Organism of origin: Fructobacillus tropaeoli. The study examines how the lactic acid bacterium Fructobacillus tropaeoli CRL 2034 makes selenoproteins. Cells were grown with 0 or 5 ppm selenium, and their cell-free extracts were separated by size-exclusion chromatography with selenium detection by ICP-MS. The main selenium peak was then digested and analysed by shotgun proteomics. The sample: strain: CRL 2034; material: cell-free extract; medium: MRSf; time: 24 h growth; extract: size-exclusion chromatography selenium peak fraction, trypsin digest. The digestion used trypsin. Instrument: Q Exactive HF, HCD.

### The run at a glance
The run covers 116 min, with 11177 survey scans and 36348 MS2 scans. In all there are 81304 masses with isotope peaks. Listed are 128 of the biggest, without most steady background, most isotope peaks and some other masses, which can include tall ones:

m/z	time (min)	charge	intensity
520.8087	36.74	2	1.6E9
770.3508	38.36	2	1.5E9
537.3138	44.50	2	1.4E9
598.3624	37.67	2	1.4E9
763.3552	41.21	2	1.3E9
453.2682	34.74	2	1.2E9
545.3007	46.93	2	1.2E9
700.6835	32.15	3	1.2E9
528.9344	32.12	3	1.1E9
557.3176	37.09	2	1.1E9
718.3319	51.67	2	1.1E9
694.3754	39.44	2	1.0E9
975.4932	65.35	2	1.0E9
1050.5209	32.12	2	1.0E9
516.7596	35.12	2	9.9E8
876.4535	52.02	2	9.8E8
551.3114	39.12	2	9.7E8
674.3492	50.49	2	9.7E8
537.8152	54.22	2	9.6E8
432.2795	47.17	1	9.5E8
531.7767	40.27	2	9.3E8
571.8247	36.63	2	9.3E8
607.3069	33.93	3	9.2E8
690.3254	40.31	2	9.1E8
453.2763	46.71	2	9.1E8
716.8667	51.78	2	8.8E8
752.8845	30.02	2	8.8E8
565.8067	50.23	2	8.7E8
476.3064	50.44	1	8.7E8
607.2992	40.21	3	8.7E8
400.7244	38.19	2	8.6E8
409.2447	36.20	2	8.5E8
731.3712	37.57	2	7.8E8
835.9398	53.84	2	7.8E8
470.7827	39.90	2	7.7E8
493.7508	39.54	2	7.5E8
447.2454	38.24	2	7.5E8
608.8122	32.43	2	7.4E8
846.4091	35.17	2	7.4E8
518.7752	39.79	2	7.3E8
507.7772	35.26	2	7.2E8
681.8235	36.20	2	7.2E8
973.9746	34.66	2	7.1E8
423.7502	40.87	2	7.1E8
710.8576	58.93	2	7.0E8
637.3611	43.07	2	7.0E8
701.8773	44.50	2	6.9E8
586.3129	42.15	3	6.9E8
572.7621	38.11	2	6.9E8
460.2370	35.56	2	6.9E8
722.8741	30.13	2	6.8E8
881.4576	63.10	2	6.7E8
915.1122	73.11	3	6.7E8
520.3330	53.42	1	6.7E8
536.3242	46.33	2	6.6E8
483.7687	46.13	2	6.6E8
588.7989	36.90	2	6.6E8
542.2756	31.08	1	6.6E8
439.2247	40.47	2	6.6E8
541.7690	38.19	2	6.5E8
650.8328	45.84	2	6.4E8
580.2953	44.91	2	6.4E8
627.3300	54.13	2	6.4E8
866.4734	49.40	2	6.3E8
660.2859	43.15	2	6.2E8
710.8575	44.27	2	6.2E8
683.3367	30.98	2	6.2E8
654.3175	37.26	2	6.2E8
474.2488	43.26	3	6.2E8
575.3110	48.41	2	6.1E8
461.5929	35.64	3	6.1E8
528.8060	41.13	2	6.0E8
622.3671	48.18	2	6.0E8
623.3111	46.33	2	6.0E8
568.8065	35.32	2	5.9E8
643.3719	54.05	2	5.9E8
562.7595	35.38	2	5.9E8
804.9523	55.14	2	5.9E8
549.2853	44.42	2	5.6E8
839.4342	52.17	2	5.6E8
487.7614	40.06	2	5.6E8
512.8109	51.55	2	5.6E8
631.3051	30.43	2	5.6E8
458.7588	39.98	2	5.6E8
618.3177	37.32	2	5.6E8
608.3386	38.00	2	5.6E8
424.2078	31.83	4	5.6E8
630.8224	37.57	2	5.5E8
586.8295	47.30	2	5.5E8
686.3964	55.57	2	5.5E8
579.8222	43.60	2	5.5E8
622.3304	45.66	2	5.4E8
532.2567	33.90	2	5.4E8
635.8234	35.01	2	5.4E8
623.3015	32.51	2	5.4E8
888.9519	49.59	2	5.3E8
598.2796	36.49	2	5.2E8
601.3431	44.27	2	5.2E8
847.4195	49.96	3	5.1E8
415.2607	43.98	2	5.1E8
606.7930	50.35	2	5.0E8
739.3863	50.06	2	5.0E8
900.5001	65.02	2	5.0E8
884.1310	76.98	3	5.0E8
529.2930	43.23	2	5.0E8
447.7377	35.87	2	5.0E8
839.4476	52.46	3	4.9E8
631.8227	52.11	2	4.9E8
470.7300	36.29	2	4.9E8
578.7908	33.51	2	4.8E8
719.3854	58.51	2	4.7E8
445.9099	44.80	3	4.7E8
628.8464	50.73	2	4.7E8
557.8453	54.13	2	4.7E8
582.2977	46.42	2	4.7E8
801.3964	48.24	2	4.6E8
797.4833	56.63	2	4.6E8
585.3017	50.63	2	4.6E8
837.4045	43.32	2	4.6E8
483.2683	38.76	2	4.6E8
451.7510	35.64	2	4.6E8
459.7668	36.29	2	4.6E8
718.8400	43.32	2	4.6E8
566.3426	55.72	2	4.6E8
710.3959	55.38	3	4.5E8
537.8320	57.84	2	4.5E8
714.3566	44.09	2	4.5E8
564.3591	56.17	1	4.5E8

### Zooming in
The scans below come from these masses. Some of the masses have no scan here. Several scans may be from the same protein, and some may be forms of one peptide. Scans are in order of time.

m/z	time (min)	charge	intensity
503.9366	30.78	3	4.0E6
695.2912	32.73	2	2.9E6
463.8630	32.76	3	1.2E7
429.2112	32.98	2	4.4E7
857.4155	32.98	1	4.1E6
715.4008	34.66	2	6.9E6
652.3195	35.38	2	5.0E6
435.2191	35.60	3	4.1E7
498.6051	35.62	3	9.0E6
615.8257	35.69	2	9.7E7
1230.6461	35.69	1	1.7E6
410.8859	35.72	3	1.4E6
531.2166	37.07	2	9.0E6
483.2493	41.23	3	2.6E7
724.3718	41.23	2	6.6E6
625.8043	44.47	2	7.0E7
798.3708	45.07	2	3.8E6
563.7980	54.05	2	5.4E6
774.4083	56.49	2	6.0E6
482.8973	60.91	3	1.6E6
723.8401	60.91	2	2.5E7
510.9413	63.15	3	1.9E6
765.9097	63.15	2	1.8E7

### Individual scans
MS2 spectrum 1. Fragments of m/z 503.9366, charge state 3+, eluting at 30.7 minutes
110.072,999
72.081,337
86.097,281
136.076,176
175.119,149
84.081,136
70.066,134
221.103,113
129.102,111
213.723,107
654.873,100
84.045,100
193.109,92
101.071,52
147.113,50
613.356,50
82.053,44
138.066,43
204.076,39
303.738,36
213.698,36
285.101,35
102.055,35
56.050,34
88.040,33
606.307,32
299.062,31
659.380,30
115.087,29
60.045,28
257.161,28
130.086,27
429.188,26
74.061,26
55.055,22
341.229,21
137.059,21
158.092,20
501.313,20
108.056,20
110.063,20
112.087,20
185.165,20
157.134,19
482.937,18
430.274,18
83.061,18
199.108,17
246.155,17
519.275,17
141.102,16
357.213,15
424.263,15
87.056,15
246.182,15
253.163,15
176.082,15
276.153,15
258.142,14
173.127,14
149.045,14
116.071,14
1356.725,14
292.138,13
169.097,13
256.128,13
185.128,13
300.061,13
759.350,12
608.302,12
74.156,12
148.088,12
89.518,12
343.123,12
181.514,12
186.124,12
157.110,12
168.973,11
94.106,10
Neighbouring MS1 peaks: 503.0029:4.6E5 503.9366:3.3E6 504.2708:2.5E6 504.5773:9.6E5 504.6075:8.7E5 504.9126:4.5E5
First choice: HM(+15.99)ALRPEGTAGVVR
P(correct): 90%
From: Histidine--tRNA ligase (hisS, A0ABN9YIN2)
Ions assigned: [(175.119, "y1+"), (430.274, "y4+"), (501.313, "y5+"), (659.380, "y7+"), (613.356, "y12++"), (285.101, "b2+"), (157.110, "y1-H2O+"), (158.092, "y1-NH3+"), (257.161, "y2-NH3+"), (221.103, "b2-CH4SO+"), (292.138, "b3-CH4SO+"), (608.302, "b5-NH3+"), (157.134, "internal AL-CO"), (185.128, "internal AL"), (341.229, "internal ALR"), (70.066, "Imm-P"), (72.081, "Imm-V"), (74.061, "Imm-T"), (84.045, "Imm-E-H2O"), (86.097, "Imm-L/I"), (102.055, "Imm-E"), (110.072, "Imm-H"), (112.087, "Imm-R-NH3")]

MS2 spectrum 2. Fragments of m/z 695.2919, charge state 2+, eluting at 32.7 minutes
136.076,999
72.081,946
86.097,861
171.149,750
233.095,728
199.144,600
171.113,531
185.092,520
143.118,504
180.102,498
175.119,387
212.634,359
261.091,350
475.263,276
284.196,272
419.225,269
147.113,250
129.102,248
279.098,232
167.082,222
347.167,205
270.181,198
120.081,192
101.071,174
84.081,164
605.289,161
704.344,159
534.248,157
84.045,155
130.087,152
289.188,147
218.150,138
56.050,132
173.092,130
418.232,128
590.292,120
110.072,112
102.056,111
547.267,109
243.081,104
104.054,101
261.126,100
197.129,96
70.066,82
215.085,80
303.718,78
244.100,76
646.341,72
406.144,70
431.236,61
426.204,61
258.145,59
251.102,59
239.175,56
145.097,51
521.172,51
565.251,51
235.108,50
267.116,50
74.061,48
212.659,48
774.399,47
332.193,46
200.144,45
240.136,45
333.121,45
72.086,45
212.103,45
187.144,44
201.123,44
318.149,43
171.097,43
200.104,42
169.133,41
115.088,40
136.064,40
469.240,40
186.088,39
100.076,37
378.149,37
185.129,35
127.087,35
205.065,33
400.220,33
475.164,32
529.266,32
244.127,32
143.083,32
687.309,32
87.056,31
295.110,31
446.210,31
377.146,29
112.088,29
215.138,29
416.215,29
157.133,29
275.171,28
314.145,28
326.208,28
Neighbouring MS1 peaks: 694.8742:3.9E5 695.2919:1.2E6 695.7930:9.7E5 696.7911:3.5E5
First choice: EMYDFNDKGDR
P(correct): 99%
From: Histidine--tRNA ligase (hisS, A0ABN9YIN2)
Ions assigned: [(175.119, "y1+"), (347.167, "y3+"), (475.263, "y4+"), (590.292, "y5+"), (426.204, "y7++"), (565.251, "y9++"), (261.091, "b2+"), (687.309, "y6-NH3+"), (243.081, "b2-H2O+"), (406.144, "b3-H2O+"), (521.172, "b4-H2O+"), (102.056, "a1+"), (233.095, "a2+"), (377.146, "internal DFN"), (84.045, "Imm-E-H2O"), (84.081, "Imm-K-NH3"), (87.056, "Imm-N"), (104.054, "Imm-M"), (112.088, "Imm-R-NH3"), (120.081, "Imm-F"), (136.076, "Imm-Y")]
Likely co-fragmented peptide: VVATGSGLVADSGQK [z=2] - y1+ 147.113, b2+ 199.144, b3+ 270.181, y2+ 275.171, y3+ 332.193, y4+ 419.225, y6+ 605.289

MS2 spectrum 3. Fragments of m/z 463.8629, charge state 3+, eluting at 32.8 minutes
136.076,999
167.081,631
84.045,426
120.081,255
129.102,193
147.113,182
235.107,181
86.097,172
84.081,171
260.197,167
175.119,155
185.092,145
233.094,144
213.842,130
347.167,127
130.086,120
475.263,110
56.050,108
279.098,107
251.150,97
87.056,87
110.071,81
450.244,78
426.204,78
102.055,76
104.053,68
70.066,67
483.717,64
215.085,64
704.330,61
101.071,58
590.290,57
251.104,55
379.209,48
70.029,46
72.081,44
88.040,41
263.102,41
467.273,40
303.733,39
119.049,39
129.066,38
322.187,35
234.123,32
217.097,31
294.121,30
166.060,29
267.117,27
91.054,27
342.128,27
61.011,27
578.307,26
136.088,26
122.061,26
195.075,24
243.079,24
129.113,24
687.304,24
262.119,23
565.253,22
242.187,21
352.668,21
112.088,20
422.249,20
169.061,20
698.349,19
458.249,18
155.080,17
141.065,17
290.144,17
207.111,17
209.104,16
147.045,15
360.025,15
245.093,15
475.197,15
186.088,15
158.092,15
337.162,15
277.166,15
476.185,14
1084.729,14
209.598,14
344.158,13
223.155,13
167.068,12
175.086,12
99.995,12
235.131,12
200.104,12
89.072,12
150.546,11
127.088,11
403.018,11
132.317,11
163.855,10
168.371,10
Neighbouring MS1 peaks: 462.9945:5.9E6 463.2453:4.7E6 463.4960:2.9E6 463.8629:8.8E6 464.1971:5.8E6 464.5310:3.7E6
Same neutral mass as scan 2, at another charge and at about the same time. Shared peaks include that scan's y1+, y3+, y4+, y5+, y7++ and y9++.
First choice: EMYDFNDKGDR
P(correct): 99%
From: Histidine--tRNA ligase (hisS, A0ABN9YIN2)
Ions assigned: [(175.119, "y1+"), (290.144, "y2+"), (347.167, "y3+"), (475.263, "y4+"), (590.290, "y5+"), (704.330, "y6+"), (352.668, "y6++"), (426.204, "y7++"), (483.717, "y8++"), (565.253, "y9++"), (158.092, "y1-NH3+"), (687.304, "y6-NH3+"), (344.158, "y6-NH3++"), (243.079, "b2-H2O+"), (102.055, "a1+"), (233.094, "a2+"), (84.045, "Imm-E-H2O"), (84.081, "Imm-K-NH3"), (87.056, "Imm-N"), (88.040, "Imm-D"), (104.053, "Imm-M"), (112.088, "Imm-R-NH3"), (120.081, "Imm-F"), (129.113, "Imm-R"), (136.076, "Imm-Y")]
Likely co-fragmented peptide: LHAGAQANESLRPEDIK [z=4] - y1+ 147.113, b2+ 251.150, y2+ 260.197, b3+ 322.187, b4+ 379.209, b5+ 450.244, b6+ 578.307

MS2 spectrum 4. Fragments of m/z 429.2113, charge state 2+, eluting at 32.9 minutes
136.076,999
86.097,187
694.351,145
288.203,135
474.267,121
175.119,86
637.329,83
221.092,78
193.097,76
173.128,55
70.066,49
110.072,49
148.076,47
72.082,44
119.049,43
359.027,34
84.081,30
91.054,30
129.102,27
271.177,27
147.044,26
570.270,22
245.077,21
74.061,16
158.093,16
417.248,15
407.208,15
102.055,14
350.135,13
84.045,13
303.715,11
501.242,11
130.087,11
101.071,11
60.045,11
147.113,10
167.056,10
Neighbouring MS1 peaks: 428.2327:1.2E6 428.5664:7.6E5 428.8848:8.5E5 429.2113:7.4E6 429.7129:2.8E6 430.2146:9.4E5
First choice: YGYGEIR
P(correct): 99%
From: Histidine--tRNA ligase (hisS, A0ABN9YIN2)
Ions assigned: [(175.119, "y1+"), (288.203, "y2+"), (417.248, "y3+"), (474.267, "y4+"), (637.329, "y5+"), (694.351, "y6+"), (221.092, "b2+"), (158.093, "y1-NH3+"), (271.177, "y2-NH3+"), (193.097, "a2+"), (350.135, "internal YGE"), (84.045, "Imm-E-H2O"), (86.097, "Imm-L/I"), (102.055, "Imm-E"), (136.076, "Imm-Y")]

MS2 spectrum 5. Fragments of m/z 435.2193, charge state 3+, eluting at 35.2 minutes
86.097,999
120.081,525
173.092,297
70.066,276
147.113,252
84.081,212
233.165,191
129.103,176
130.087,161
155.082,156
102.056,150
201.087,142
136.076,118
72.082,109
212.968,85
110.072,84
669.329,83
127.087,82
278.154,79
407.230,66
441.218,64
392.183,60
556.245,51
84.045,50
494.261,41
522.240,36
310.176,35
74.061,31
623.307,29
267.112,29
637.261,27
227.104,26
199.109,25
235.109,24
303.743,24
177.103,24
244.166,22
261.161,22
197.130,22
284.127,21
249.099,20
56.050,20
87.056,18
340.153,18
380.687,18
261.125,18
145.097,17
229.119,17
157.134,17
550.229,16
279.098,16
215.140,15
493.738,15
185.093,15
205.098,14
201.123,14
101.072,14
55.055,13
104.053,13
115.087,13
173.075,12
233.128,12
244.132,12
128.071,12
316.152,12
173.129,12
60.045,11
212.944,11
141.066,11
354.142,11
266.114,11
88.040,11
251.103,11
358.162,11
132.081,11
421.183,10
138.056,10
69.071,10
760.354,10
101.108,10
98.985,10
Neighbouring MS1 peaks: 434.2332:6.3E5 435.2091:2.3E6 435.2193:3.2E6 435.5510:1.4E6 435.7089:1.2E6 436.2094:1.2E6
First choice: LFGPEHESPYK
P(correct): 90%
From: Histidine--tRNA ligase (hisS, A0ABN9YIN2)
Ions assigned: [(147.113, "y1+"), (74.061, "y1++"), (310.176, "y2+"), (407.230, "y3+"), (494.261, "y4+"), (623.307, "y5+"), (760.354, "y6+"), (380.687, "y6++"), (493.738, "y8++"), (522.240, "y9++"), (261.161, "b2+"), (129.103, "y1-H2O+"), (130.087, "y1-NH3+"), (233.165, "a2+"), (127.087, "internal GP-CO"), (155.082, "internal GP"), (177.103, "internal FG-CO"), (185.093, "internal SP"), (199.109, "internal PE-CO"), (205.098, "internal FG"), (227.104, "internal PE"), (233.128, "internal PY-CO"), (261.125, "internal PY"), (354.142, "internal HES"), (421.183, "internal GPEH"), (60.045, "Imm-S"), (70.066, "Imm-P"), (84.045, "Imm-E-H2O"), (84.081, "Imm-K-NH3"), (86.097, "Imm-L/I"), (101.108, "Imm-K"), (102.056, "Imm-E"), (110.072, "Imm-H"), (120.081, "Imm-F"), (136.076, "Imm-Y")]

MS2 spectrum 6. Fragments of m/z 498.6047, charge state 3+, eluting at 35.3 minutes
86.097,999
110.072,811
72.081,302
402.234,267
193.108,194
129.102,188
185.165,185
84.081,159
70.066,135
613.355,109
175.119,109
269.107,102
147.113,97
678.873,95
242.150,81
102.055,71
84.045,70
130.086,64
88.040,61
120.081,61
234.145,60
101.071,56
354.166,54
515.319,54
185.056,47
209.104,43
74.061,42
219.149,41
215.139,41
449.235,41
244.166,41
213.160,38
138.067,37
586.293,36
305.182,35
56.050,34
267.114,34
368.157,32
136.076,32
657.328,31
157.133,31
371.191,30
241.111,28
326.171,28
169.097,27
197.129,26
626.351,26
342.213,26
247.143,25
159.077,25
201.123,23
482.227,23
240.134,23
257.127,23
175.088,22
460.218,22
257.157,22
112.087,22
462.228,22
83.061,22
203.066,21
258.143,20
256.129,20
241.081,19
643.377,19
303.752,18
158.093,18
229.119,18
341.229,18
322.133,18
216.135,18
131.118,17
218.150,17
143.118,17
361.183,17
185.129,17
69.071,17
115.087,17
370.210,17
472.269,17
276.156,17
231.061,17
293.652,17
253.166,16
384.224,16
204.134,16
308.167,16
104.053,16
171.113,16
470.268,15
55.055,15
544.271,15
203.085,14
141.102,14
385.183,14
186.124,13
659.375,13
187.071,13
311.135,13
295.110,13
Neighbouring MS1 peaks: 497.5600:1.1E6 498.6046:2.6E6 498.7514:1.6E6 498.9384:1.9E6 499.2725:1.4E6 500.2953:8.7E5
Compared with scan 1, this peptide measures about 16.00 Da lighter. The peaks in common include scan 1's y1+ and y12++. Shifted by that mass: that scan's b2+ to 269.107.
First choice: HMALRPEGTAGVVR
P(correct): 90%
From: Histidine--tRNA ligase (hisS, A0ABN9YIN2)
Ions assigned: [(175.119, "y1+"), (613.355, "y12++"), (678.873, "y13++"), (269.107, "b2+"), (158.093, "y1-NH3+"), (257.157, "y2-NH3+"), (322.133, "b3-H2O+"), (241.111, "a2+"), (157.133, "internal AL-CO"), (159.077, "internal GT"), (185.129, "internal AL"), (187.071, "internal EG"), (203.085, "internal MA"), (341.229, "internal ALR"), (472.269, "internal MALR"), (70.066, "Imm-P"), (72.081, "Imm-V"), (74.061, "Imm-T"), (84.045, "Imm-E-H2O"), (86.097, "Imm-L/I"), (102.055, "Imm-E"), (104.053, "Imm-M"), (110.072, "Imm-H"), (112.087, "Imm-R-NH3")]

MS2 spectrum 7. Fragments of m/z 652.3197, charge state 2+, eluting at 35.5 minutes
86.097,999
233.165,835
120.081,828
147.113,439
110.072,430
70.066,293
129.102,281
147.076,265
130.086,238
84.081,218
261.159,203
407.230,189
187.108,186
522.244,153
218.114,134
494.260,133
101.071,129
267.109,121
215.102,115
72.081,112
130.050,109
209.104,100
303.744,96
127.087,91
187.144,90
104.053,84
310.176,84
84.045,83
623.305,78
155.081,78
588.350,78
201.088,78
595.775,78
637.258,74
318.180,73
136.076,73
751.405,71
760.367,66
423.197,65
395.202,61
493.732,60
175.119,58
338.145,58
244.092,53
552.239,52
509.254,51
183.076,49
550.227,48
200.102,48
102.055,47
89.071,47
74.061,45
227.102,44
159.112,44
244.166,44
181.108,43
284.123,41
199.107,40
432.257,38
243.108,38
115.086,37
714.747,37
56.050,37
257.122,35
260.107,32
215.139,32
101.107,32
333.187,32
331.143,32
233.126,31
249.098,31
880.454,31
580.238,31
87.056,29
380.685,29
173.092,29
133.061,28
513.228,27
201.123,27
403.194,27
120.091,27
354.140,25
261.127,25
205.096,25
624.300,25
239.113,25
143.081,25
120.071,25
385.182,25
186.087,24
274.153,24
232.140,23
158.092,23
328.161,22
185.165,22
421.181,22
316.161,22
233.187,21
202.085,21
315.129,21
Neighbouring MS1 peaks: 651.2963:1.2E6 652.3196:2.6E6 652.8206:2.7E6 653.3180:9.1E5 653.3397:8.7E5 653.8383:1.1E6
The same neutral mass as scan 5, at another charge and at about the same time. Shared peaks include scan 5's y2+, y3+, y4+, y5+, y6+, y6++, y8++ and y9++.
First choice: LFGPEHESPYK
P(correct): 99%
From: Histidine--tRNA ligase (hisS, A0ABN9YIN2)
Ions assigned: [(147.113, "y1+"), (310.176, "y2+"), (407.230, "y3+"), (494.260, "y4+"), (623.305, "y5+"), (760.367, "y6+"), (380.685, "y6++"), (493.732, "y8++"), (522.244, "y9++"), (595.775, "y10++"), (261.159, "b2+"), (318.180, "b3+"), (129.102, "y1-H2O+"), (130.086, "y1-NH3+"), (233.165, "a2+"), (127.087, "internal GP-CO"), (155.081, "internal GP"), (199.107, "internal PE-CO"), (205.096, "internal FG"), (227.102, "internal PE"), (239.113, "internal EH-CO"), (249.098, "internal EH-H2O"), (267.109, "internal EH"), (284.123, "internal GPE"), (354.140, "internal HES"), (421.181, "internal GPEH"), (580.238, "internal PEHES"), (70.066, "Imm-P"), (84.045, "Imm-E-H2O"), (84.081, "Imm-K-NH3"), (86.097, "Imm-L/I"), (101.107, "Imm-K"), (102.055, "Imm-E"), (110.072, "Imm-H"), (120.081, "Imm-F"), (136.076, "Imm-Y")]

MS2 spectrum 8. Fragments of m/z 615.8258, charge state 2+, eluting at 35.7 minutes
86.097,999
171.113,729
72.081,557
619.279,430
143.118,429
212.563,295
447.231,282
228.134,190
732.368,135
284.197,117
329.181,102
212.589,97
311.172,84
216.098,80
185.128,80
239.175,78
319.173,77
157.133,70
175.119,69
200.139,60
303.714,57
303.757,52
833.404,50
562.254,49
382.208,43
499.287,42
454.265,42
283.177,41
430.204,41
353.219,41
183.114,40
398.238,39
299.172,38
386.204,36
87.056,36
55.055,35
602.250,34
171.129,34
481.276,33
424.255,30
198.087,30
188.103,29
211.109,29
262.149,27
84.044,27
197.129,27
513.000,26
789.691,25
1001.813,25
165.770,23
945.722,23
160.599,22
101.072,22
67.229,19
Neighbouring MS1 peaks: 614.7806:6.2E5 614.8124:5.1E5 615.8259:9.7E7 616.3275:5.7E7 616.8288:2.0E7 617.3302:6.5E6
First choice: VALNTLGDQGSR
P(correct): 99%
From: Histidine--tRNA ligase (hisS, A0ABN9YIN2)
Ions assigned: [(175.119, "y1+"), (262.149, "y2+"), (319.173, "y3+"), (447.231, "y4+"), (562.254, "y5+"), (619.279, "y6+"), (732.368, "y7+"), (833.404, "y8+"), (171.113, "b2+"), (284.197, "b3+"), (398.238, "b4+"), (499.287, "b5+"), (430.204, "y4-NH3+"), (602.250, "y6-NH3+"), (481.276, "b5-H2O+"), (143.118, "a2+"), (157.133, "internal AL-CO"), (185.128, "internal AL"), (188.103, "internal NT-CO"), (198.087, "internal NT-H2O"), (200.139, "internal LN-CO"), (216.098, "internal NT"), (228.134, "internal LN"), (299.172, "internal ALN"), (311.172, "internal LNT-H2O"), (329.181, "internal LNT"), (386.204, "internal NTLG"), (72.081, "Imm-V"), (84.044, "Imm-Q-NH3"), (86.097, "Imm-L/I"), (87.056, "Imm-N"), (101.072, "Imm-Q")]

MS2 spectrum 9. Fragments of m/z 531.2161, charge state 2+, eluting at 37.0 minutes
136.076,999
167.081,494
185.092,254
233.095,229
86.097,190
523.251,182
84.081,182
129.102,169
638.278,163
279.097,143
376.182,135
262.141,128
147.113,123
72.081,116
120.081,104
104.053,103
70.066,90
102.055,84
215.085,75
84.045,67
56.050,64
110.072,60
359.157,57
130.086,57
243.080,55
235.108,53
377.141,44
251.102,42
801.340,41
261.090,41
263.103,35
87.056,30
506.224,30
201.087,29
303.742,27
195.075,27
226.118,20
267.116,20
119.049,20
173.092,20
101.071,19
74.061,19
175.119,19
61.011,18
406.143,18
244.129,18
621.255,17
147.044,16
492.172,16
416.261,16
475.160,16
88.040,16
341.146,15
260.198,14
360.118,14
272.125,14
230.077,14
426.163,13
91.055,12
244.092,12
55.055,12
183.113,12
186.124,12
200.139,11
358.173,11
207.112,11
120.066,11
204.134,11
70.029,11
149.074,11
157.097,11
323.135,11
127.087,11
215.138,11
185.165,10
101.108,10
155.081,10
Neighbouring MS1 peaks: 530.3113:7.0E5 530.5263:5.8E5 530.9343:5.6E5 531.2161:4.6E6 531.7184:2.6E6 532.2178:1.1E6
Relative to scan 3, the neutral mass is about 328.15 Da lighter. Moved by the same mass: that scan's y4+ to 147.113 (y1+ here), y5+ to 262.141 (y2+ here), y6+ to 376.182 (y3+ here).
First choice: EMYDFNDK
P(correct): 99%
From: Histidine--tRNA ligase (hisS, A0ABN9YIN2)
Ions assigned: [(147.113, "y1+"), (262.141, "y2+"), (376.182, "y3+"), (523.251, "y4+"), (638.278, "y5+"), (801.340, "y6+"), (261.090, "b2+"), (129.102, "y1-H2O+"), (130.086, "y1-NH3+"), (244.129, "y2-H2O+"), (358.173, "y3-H2O+"), (359.157, "y3-NH3+"), (506.224, "y4-NH3+"), (621.255, "y5-NH3+"), (243.080, "b2-H2O+"), (406.143, "b3-H2O+"), (102.055, "a1+"), (233.095, "a2+"), (230.077, "internal ND"), (235.108, "internal DF-CO"), (251.102, "internal YD-CO"), (263.103, "internal DF"), (279.097, "internal YD"), (426.163, "internal YDF"), (492.172, "internal DFND"), (84.045, "Imm-E-H2O"), (84.081, "Imm-K-NH3"), (87.056, "Imm-N"), (88.040, "Imm-D"), (101.108, "Imm-K"), (104.053, "Imm-M"), (120.081, "Imm-F"), (136.076, "Imm-Y")]

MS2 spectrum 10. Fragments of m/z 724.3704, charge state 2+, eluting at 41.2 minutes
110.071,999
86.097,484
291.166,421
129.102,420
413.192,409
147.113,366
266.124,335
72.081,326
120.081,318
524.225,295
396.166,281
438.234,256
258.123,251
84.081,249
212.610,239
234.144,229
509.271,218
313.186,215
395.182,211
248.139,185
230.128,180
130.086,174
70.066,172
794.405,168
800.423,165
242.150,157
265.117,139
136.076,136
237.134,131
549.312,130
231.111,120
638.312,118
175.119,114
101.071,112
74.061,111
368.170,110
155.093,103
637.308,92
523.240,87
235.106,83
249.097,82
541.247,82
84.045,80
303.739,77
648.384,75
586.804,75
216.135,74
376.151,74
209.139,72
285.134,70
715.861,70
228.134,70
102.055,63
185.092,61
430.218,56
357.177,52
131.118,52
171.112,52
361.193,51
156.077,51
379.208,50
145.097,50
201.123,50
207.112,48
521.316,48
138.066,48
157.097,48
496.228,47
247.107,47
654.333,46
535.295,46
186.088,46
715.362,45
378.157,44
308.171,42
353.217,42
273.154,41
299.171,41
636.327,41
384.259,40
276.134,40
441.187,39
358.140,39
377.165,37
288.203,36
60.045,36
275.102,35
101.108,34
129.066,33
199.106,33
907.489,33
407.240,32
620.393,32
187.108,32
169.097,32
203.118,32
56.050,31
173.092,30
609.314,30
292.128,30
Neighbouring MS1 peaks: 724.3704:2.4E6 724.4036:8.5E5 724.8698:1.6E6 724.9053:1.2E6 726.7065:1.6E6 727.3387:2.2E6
First choice: QFHQIGVEAFGSK
P(correct): 99%
From: Histidine--tRNA ligase (hisS, A0ABN9YIN2)
Ions assigned: [(147.113, "y1+"), (234.144, "y2+"), (291.166, "y3+"), (438.234, "y4+"), (509.271, "y5+"), (638.312, "y6+"), (794.405, "y8+"), (907.489, "y9+"), (586.804, "y11++"), (276.134, "b2+"), (413.192, "b3+"), (541.247, "b4+"), (654.333, "b5+"), (129.102, "y1-H2O+"), (130.086, "y1-NH3+"), (216.135, "y2-H2O+"), (273.154, "y3-H2O+"), (258.123, "b2-H2O+"), (395.182, "b3-H2O+"), (396.166, "b3-NH3+"), (523.240, "b4-H2O+"), (524.225, "b4-NH3+"), (636.327, "b5-H2O+"), (637.308, "b5-NH3+"), (101.071, "a1+"), (248.139, "a2+"), (715.362, "precursor-H2O++"), (715.861, "precursor-NH3++"), (157.097, "internal GV"), (171.112, "internal IG"), (242.150, "internal QI"), (266.124, "internal HQ"), (285.134, "internal FH"), (292.128, "internal FGS"), (299.171, "internal QIG"), (357.177, "internal GVEA"), (379.208, "internal HQI"), (60.045, "Imm-S"), (72.081, "Imm-V"), (84.045, "Imm-E-H2O"), (84.081, "Imm-K-NH3"), (86.097, "Imm-L/I"), (101.108, "Imm-K"), (102.055, "Imm-E"), (110.071, "Imm-H"), (120.081, "Imm-F")]

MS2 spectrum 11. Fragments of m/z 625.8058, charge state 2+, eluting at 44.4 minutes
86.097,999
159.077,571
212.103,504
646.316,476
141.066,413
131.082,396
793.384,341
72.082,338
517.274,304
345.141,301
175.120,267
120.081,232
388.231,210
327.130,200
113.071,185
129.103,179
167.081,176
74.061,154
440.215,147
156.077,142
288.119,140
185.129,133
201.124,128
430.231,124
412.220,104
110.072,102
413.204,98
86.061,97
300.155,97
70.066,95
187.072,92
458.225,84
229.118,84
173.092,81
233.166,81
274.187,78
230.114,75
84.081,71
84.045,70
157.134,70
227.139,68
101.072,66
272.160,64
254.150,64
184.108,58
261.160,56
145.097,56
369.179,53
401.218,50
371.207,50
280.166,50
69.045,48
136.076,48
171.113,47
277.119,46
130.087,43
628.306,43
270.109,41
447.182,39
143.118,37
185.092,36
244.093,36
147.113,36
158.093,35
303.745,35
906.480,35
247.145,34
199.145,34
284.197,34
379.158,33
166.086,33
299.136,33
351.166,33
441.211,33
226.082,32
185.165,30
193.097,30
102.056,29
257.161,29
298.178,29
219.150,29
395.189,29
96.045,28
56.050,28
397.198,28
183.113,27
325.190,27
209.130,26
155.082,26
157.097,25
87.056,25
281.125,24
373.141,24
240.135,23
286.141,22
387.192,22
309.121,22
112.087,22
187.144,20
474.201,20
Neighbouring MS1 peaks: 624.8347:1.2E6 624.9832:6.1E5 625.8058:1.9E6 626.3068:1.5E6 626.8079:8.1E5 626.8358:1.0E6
First choice: GTADLFEENVR
P(correct): 99%
From: Histidine--tRNA ligase (hisS, A0ABN9YIN2)
Ions assigned: [(175.120, "y1+"), (274.187, "y2+"), (388.231, "y3+"), (517.274, "y4+"), (646.316, "y5+"), (793.384, "y6+"), (397.198, "y6++"), (159.077, "b2+"), (230.114, "b3+"), (345.141, "b4+"), (458.225, "b5+"), (158.093, "y1-NH3+"), (257.161, "y2-NH3+"), (371.207, "y3-NH3+"), (628.306, "y5-H2O+"), (141.066, "b2-H2O+"), (212.103, "b3-H2O+"), (327.130, "b4-H2O+"), (440.215, "b5-H2O+"), (131.082, "a2+"), (430.231, "a5+"), (145.097, "internal TA-CO"), (155.082, "internal TA-H2O"), (173.092, "internal TA"), (187.072, "internal AD"), (201.124, "internal DL-CO"), (226.082, "internal EN-H2O"), (229.118, "internal DL"), (233.166, "internal LF-CO"), (244.093, "internal EN"), (261.160, "internal LF"), (270.109, "internal TAD-H2O"), (277.119, "internal FE"), (288.119, "internal TAD"), (300.155, "internal ADL"), (72.082, "Imm-V"), (74.061, "Imm-T"), (84.045, "Imm-E-H2O"), (86.097, "Imm-L/I"), (87.056, "Imm-N"), (102.056, "Imm-E"), (112.087, "Imm-R-NH3"), (120.081, "Imm-F")]

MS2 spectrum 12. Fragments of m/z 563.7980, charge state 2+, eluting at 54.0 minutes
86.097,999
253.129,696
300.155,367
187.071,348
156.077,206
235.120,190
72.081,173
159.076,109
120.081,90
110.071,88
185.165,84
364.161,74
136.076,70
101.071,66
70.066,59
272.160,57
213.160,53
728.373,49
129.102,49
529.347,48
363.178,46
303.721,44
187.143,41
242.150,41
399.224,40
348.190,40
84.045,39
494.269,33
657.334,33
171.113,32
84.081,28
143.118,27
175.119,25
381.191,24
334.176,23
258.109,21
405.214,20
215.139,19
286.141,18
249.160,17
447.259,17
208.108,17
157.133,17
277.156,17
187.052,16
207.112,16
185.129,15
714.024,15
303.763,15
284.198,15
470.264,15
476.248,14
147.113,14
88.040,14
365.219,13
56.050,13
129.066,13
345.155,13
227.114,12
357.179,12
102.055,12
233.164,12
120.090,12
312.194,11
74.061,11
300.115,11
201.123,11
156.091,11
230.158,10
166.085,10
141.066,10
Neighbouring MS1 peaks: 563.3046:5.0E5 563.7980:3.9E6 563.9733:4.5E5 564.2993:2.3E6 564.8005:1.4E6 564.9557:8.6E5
First choice: DALVAYLQPH
P(correct): 99%
From: Histidine--tRNA ligase (hisS, A0ABN9YIN2)
Ions assigned: [(156.077, "y1+"), (253.129, "y2+"), (381.191, "y3+"), (494.269, "y4+"), (657.334, "y5+"), (728.373, "y6+"), (187.071, "b2+"), (300.155, "b3+"), (399.224, "b4+"), (470.264, "b5+"), (235.120, "y2-H2O+"), (363.178, "y3-H2O+"), (364.161, "y3-NH3+"), (88.040, "a1+"), (159.076, "a2+"), (272.160, "a3+"), (143.118, "internal VA-CO"), (157.133, "internal AL-CO"), (171.113, "internal VA"), (185.129, "internal AL"), (185.165, "internal LV-CO"), (213.160, "internal LV"), (242.150, "internal LQ"), (249.160, "internal YL-CO"), (277.156, "internal YL"), (284.198, "internal ALV"), (334.176, "internal VAY"), (348.190, "internal AYL"), (405.214, "internal YLQ"), (447.259, "internal LVAY"), (476.248, "internal AYLQ"), (70.066, "Imm-P"), (72.081, "Imm-V"), (84.045, "Imm-Q-NH3"), (86.097, "Imm-L/I"), (101.071, "Imm-Q"), (110.071, "Imm-H"), (136.076, "Imm-Y")]

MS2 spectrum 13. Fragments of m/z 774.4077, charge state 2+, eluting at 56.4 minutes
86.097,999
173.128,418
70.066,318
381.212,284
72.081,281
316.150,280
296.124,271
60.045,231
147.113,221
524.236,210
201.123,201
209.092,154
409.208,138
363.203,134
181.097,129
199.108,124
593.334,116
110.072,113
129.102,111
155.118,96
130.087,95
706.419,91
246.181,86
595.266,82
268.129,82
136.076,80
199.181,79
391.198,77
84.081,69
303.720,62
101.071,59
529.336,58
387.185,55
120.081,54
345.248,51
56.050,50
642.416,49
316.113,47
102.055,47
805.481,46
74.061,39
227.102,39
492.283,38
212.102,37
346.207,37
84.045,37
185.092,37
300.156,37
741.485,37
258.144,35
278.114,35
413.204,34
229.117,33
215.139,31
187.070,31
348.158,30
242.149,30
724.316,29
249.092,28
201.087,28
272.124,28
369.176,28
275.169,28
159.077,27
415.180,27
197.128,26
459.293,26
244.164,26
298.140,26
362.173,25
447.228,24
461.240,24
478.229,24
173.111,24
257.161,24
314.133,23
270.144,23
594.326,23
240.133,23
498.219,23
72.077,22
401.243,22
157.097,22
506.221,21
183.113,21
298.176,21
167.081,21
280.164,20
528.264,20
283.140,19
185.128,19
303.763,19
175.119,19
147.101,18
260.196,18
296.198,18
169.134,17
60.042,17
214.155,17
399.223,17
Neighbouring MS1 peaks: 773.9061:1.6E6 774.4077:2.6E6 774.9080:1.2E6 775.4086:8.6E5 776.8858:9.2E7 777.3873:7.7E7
First choice: EPSLDAEVITM(+15.99)VVK as its M+1 isotope
P(correct): 99%
From: Histidine--tRNA ligase (hisS, A0ABN9YIN2)
Ions assigned: [(147.113, "y1+"), (246.181, "y2+"), (345.248, "y3+"), (492.283, "y4+"), (593.334, "y5+"), (706.419, "y6+"), (805.481, "y7+"), (227.102, "b2+"), (314.133, "b3+"), (129.102, "y1-H2O+"), (130.087, "y1-NH3+"), (529.336, "y5-CH4SO+"), (642.416, "y6-CH4SO+"), (741.485, "y7-CH4SO+"), (209.092, "b2-H2O+"), (296.124, "b3-H2O+"), (409.208, "b4-H2O+"), (524.236, "b5-H2O+"), (595.266, "b6-H2O+"), (724.316, "b7-H2O+"), (102.055, "a1+"), (199.108, "a2+"), (157.097, "internal PS-CO"), (159.077, "internal DA-CO"), (167.081, "internal PS-H2O"), (173.128, "internal SL-CO"), (183.113, "internal SL-H2O"), (185.092, "internal PS"), (187.070, "internal DA"), (197.128, "internal IT-H2O"), (201.087, "internal AE"), (201.123, "internal SL"), (215.139, "internal IT"), (229.117, "internal LD"), (249.092, "internal TM(+15.99)"), (280.164, "internal PSL-H2O"), (298.140, "internal SLD-H2O"), (298.176, "internal PSL"), (300.156, "internal LDA"), (316.113, "internal DAE"), (316.150, "internal SLD"), (348.158, "internal TM(+15.99)V"), (362.173, "internal ITM(+15.99)"), (387.185, "internal SLDA"), (413.204, "internal PSLD"), (415.180, "internal DAEV"), (447.228, "internal TM(+15.99)VV"), (461.240, "internal VITM(+15.99)"), (60.045, "Imm-S"), (70.066, "Imm-P"), (72.081, "Imm-V"), (74.061, "Imm-T"), (84.045, "Imm-E-H2O"), (84.081, "Imm-K-NH3"), (86.097, "Imm-L/I")]

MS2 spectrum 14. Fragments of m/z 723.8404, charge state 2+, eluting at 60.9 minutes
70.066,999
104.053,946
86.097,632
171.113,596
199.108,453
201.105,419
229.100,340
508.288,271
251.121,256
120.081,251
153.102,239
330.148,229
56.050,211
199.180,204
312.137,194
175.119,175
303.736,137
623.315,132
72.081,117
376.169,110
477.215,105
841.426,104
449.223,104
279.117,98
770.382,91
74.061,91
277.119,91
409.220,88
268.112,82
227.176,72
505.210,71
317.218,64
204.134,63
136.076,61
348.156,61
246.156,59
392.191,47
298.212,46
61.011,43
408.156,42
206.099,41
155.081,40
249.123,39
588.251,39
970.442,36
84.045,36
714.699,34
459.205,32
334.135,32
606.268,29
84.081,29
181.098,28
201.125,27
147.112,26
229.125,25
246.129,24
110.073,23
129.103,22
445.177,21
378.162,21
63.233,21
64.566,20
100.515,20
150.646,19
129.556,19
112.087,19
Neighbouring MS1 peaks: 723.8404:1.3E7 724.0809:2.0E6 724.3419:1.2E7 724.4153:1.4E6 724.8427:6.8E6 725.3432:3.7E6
First choice: TPMFEAFDVYAR
P(correct): 99%
From: Histidine--tRNA ligase (hisS, A0ABN9YIN2)
Ions assigned: [(175.119, "y1+"), (246.156, "y2+"), (409.220, "y3+"), (508.288, "y4+"), (623.315, "y5+"), (770.382, "y6+"), (841.426, "y7+"), (199.108, "b2+"), (330.148, "b3+"), (477.215, "b4+"), (392.191, "y3-NH3+"), (181.098, "b2-H2O+"), (312.137, "b3-H2O+"), (459.205, "b4-H2O+"), (588.251, "b5-H2O+"), (74.061, "a1+"), (171.113, "a2+"), (449.223, "a4+"), (201.105, "internal PM-CO"), (229.100, "internal PM"), (249.123, "internal FE-CO"), (251.121, "internal MF-CO"), (277.119, "internal FE"), (279.117, "internal MF"), (348.156, "internal FEA"), (376.169, "internal PMF"), (408.156, "internal MFE"), (505.210, "internal PMFE"), (70.066, "Imm-P"), (72.081, "Imm-V"), (84.045, "Imm-E-H2O"), (104.053, "Imm-M"), (112.087, "Imm-R-NH3"), (120.081, "Imm-F"), (136.076, "Imm-Y")]

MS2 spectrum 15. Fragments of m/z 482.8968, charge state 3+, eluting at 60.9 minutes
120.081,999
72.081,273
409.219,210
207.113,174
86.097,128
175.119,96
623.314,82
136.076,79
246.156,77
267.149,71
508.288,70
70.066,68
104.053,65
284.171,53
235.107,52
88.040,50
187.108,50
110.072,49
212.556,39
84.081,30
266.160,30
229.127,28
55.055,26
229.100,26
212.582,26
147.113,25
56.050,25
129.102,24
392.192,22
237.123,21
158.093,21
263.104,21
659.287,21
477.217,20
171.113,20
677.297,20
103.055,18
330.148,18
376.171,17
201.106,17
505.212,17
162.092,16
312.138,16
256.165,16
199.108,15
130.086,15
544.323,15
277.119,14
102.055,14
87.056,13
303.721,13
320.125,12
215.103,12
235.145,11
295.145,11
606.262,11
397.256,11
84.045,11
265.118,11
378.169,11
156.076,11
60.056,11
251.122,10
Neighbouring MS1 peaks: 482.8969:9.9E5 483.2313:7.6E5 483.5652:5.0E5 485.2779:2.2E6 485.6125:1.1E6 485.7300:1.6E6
Same neutral mass as scan 14, at another charge and at about the same time. Shared peaks include scan 14's b2+, b3+, b4+, y1+, y2+, y3+, y4+ and y5+.
First choice: TPMFEAFDVYAR
P(correct): 99%
From: Histidine--tRNA ligase (hisS, A0ABN9YIN2)
Ions assigned: [(175.119, "y1+"), (246.156, "y2+"), (409.219, "y3+"), (508.288, "y4+"), (623.314, "y5+"), (199.108, "b2+"), (330.148, "b3+"), (477.217, "b4+"), (606.262, "b5+"), (677.297, "b6+"), (158.093, "y1-NH3+"), (229.127, "y2-NH3+"), (392.192, "y3-NH3+"), (312.138, "b3-H2O+"), (659.287, "b6-H2O+"), (171.113, "a2+"), (187.108, "internal DV-CO"), (201.106, "internal PM-CO"), (207.113, "internal YA-CO"), (215.103, "internal DV"), (229.100, "internal PM"), (235.107, "internal YA"), (263.104, "internal FD"), (277.119, "internal FE"), (376.171, "internal PMF"), (378.169, "internal DVY"), (505.212, "internal PMFE"), (70.066, "Imm-P"), (72.081, "Imm-V"), (84.045, "Imm-E-H2O"), (88.040, "Imm-D"), (102.055, "Imm-E"), (104.053, "Imm-M"), (120.081, "Imm-F"), (136.076, "Imm-Y")]

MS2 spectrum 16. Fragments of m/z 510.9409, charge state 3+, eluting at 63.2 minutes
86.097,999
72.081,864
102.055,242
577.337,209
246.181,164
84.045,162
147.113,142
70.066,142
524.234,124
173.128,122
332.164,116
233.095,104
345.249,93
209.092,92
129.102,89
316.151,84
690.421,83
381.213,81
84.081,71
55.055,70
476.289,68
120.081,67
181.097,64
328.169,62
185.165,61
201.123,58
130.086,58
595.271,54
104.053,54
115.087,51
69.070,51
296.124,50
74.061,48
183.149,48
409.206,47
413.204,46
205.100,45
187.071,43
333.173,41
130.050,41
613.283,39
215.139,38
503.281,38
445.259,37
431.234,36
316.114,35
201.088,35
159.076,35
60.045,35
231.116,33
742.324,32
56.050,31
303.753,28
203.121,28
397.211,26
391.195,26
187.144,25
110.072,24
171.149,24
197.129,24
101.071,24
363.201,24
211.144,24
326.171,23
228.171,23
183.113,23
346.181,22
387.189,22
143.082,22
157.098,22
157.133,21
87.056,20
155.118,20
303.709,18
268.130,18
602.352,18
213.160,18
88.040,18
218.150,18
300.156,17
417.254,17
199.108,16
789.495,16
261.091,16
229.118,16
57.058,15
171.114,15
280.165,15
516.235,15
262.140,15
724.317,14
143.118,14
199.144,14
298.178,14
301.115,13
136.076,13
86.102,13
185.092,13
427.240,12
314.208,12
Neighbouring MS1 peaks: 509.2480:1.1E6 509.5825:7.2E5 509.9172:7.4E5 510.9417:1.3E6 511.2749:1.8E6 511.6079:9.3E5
First choice: EPSLDAEVITMVVK
P(correct): 99%
From: Histidine--tRNA ligase (hisS, A0ABN9YIN2)
Ions assigned: [(147.113, "y1+"), (74.061, "y1++"), (246.181, "y2+"), (345.249, "y3+"), (173.128, "y3++"), (476.289, "y4+"), (577.337, "y5+"), (690.421, "y6+"), (789.495, "y7+"), (613.283, "b6+"), (742.324, "b7+"), (129.102, "y1-H2O+"), (130.086, "y1-NH3+"), (228.171, "y2-H2O+"), (280.165, "y5-H2O++"), (209.092, "b2-H2O+"), (296.124, "b3-H2O+"), (409.206, "b4-H2O+"), (524.234, "b5-H2O+"), (595.271, "b6-H2O+"), (724.317, "b7-H2O+"), (102.055, "a1+"), (199.108, "a2+"), (157.098, "internal PS-CO"), (159.076, "internal DA-CO"), (171.149, "internal VV-CO"), (183.113, "internal SL-H2O"), (185.092, "internal PS"), (185.165, "internal VI-CO"), (187.071, "internal DA"), (187.144, "internal IT-CO"), (197.129, "internal IT-H2O"), (199.144, "internal VV"), (201.088, "internal AE"), (201.123, "internal SL"), (203.121, "internal MV-CO"), (205.100, "internal TM-CO"), (213.160, "internal VI"), (215.139, "internal IT"), (229.118, "internal LD"), (231.116, "internal MV"), (233.095, "internal TM"), (298.178, "internal PSL"), (300.156, "internal LDA"), (314.208, "internal VIT"), (316.114, "internal DAE"), (316.151, "internal SLD"), (328.169, "internal ITM-H2O"), (332.164, "internal TMV"), (346.181, "internal ITM"), (387.189, "internal SLDA"), (413.204, "internal PSLD"), (431.234, "internal TMVV"), (60.045, "Imm-S"), (70.066, "Imm-P"), (72.081, "Imm-V"), (84.045, "Imm-E-H2O"), (84.081, "Imm-K-NH3"), (86.097, "Imm-L/I"), (88.040, "Imm-D"), (104.053, "Imm-M")]

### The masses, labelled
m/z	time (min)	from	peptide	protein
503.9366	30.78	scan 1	HM(+15.99)ALRPEGTAGVVR	hisS
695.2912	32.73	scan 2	EMYDFNDKGDR	hisS
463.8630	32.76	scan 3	EMYDFNDKGDR	hisS
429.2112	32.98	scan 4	YGYGEIR	hisS
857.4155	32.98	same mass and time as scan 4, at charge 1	YGYGEIR	hisS
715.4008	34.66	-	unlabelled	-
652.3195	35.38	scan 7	LFGPEHESPYK	hisS
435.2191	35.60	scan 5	LFGPEHESPYK	hisS
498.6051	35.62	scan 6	HMALRPEGTAGVVR	hisS
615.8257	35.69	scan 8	VALNTLGDQGSR	hisS
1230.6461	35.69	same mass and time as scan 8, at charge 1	VALNTLGDQGSR	hisS
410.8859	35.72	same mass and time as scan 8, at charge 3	VALNTLGDQGSR	hisS
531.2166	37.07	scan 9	EMYDFNDK	hisS
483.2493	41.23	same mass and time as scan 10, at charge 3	QFHQIGVEAFGSK	hisS
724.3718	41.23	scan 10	QFHQIGVEAFGSK	hisS
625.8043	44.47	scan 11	GTADLFEENVR	hisS
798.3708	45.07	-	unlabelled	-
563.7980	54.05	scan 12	DALVAYLQPH	hisS
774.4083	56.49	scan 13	EPSLDAEVITM(+15.99)VVK as its M+1 isotope	hisS
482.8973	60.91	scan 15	TPMFEAFDVYAR	hisS
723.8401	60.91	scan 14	TPMFEAFDVYAR	hisS
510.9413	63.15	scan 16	EPSLDAEVITMVVK	hisS
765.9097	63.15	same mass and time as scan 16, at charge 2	EPSLDAEVITMVVK	hisS

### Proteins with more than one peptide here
- Scans 1, 2, 3, 4, 5, 6, 7, 8, 9, 10, 11, 12, 13, 14, 15 and 16: 11 peptides of Histidine--tRNA ligase (hisS, A0ABN9YIN2). These scans cover residues 22-32, 48-66, 78-102, 109-119, 139-165, 177-188 and 193-202 of its 445 residues.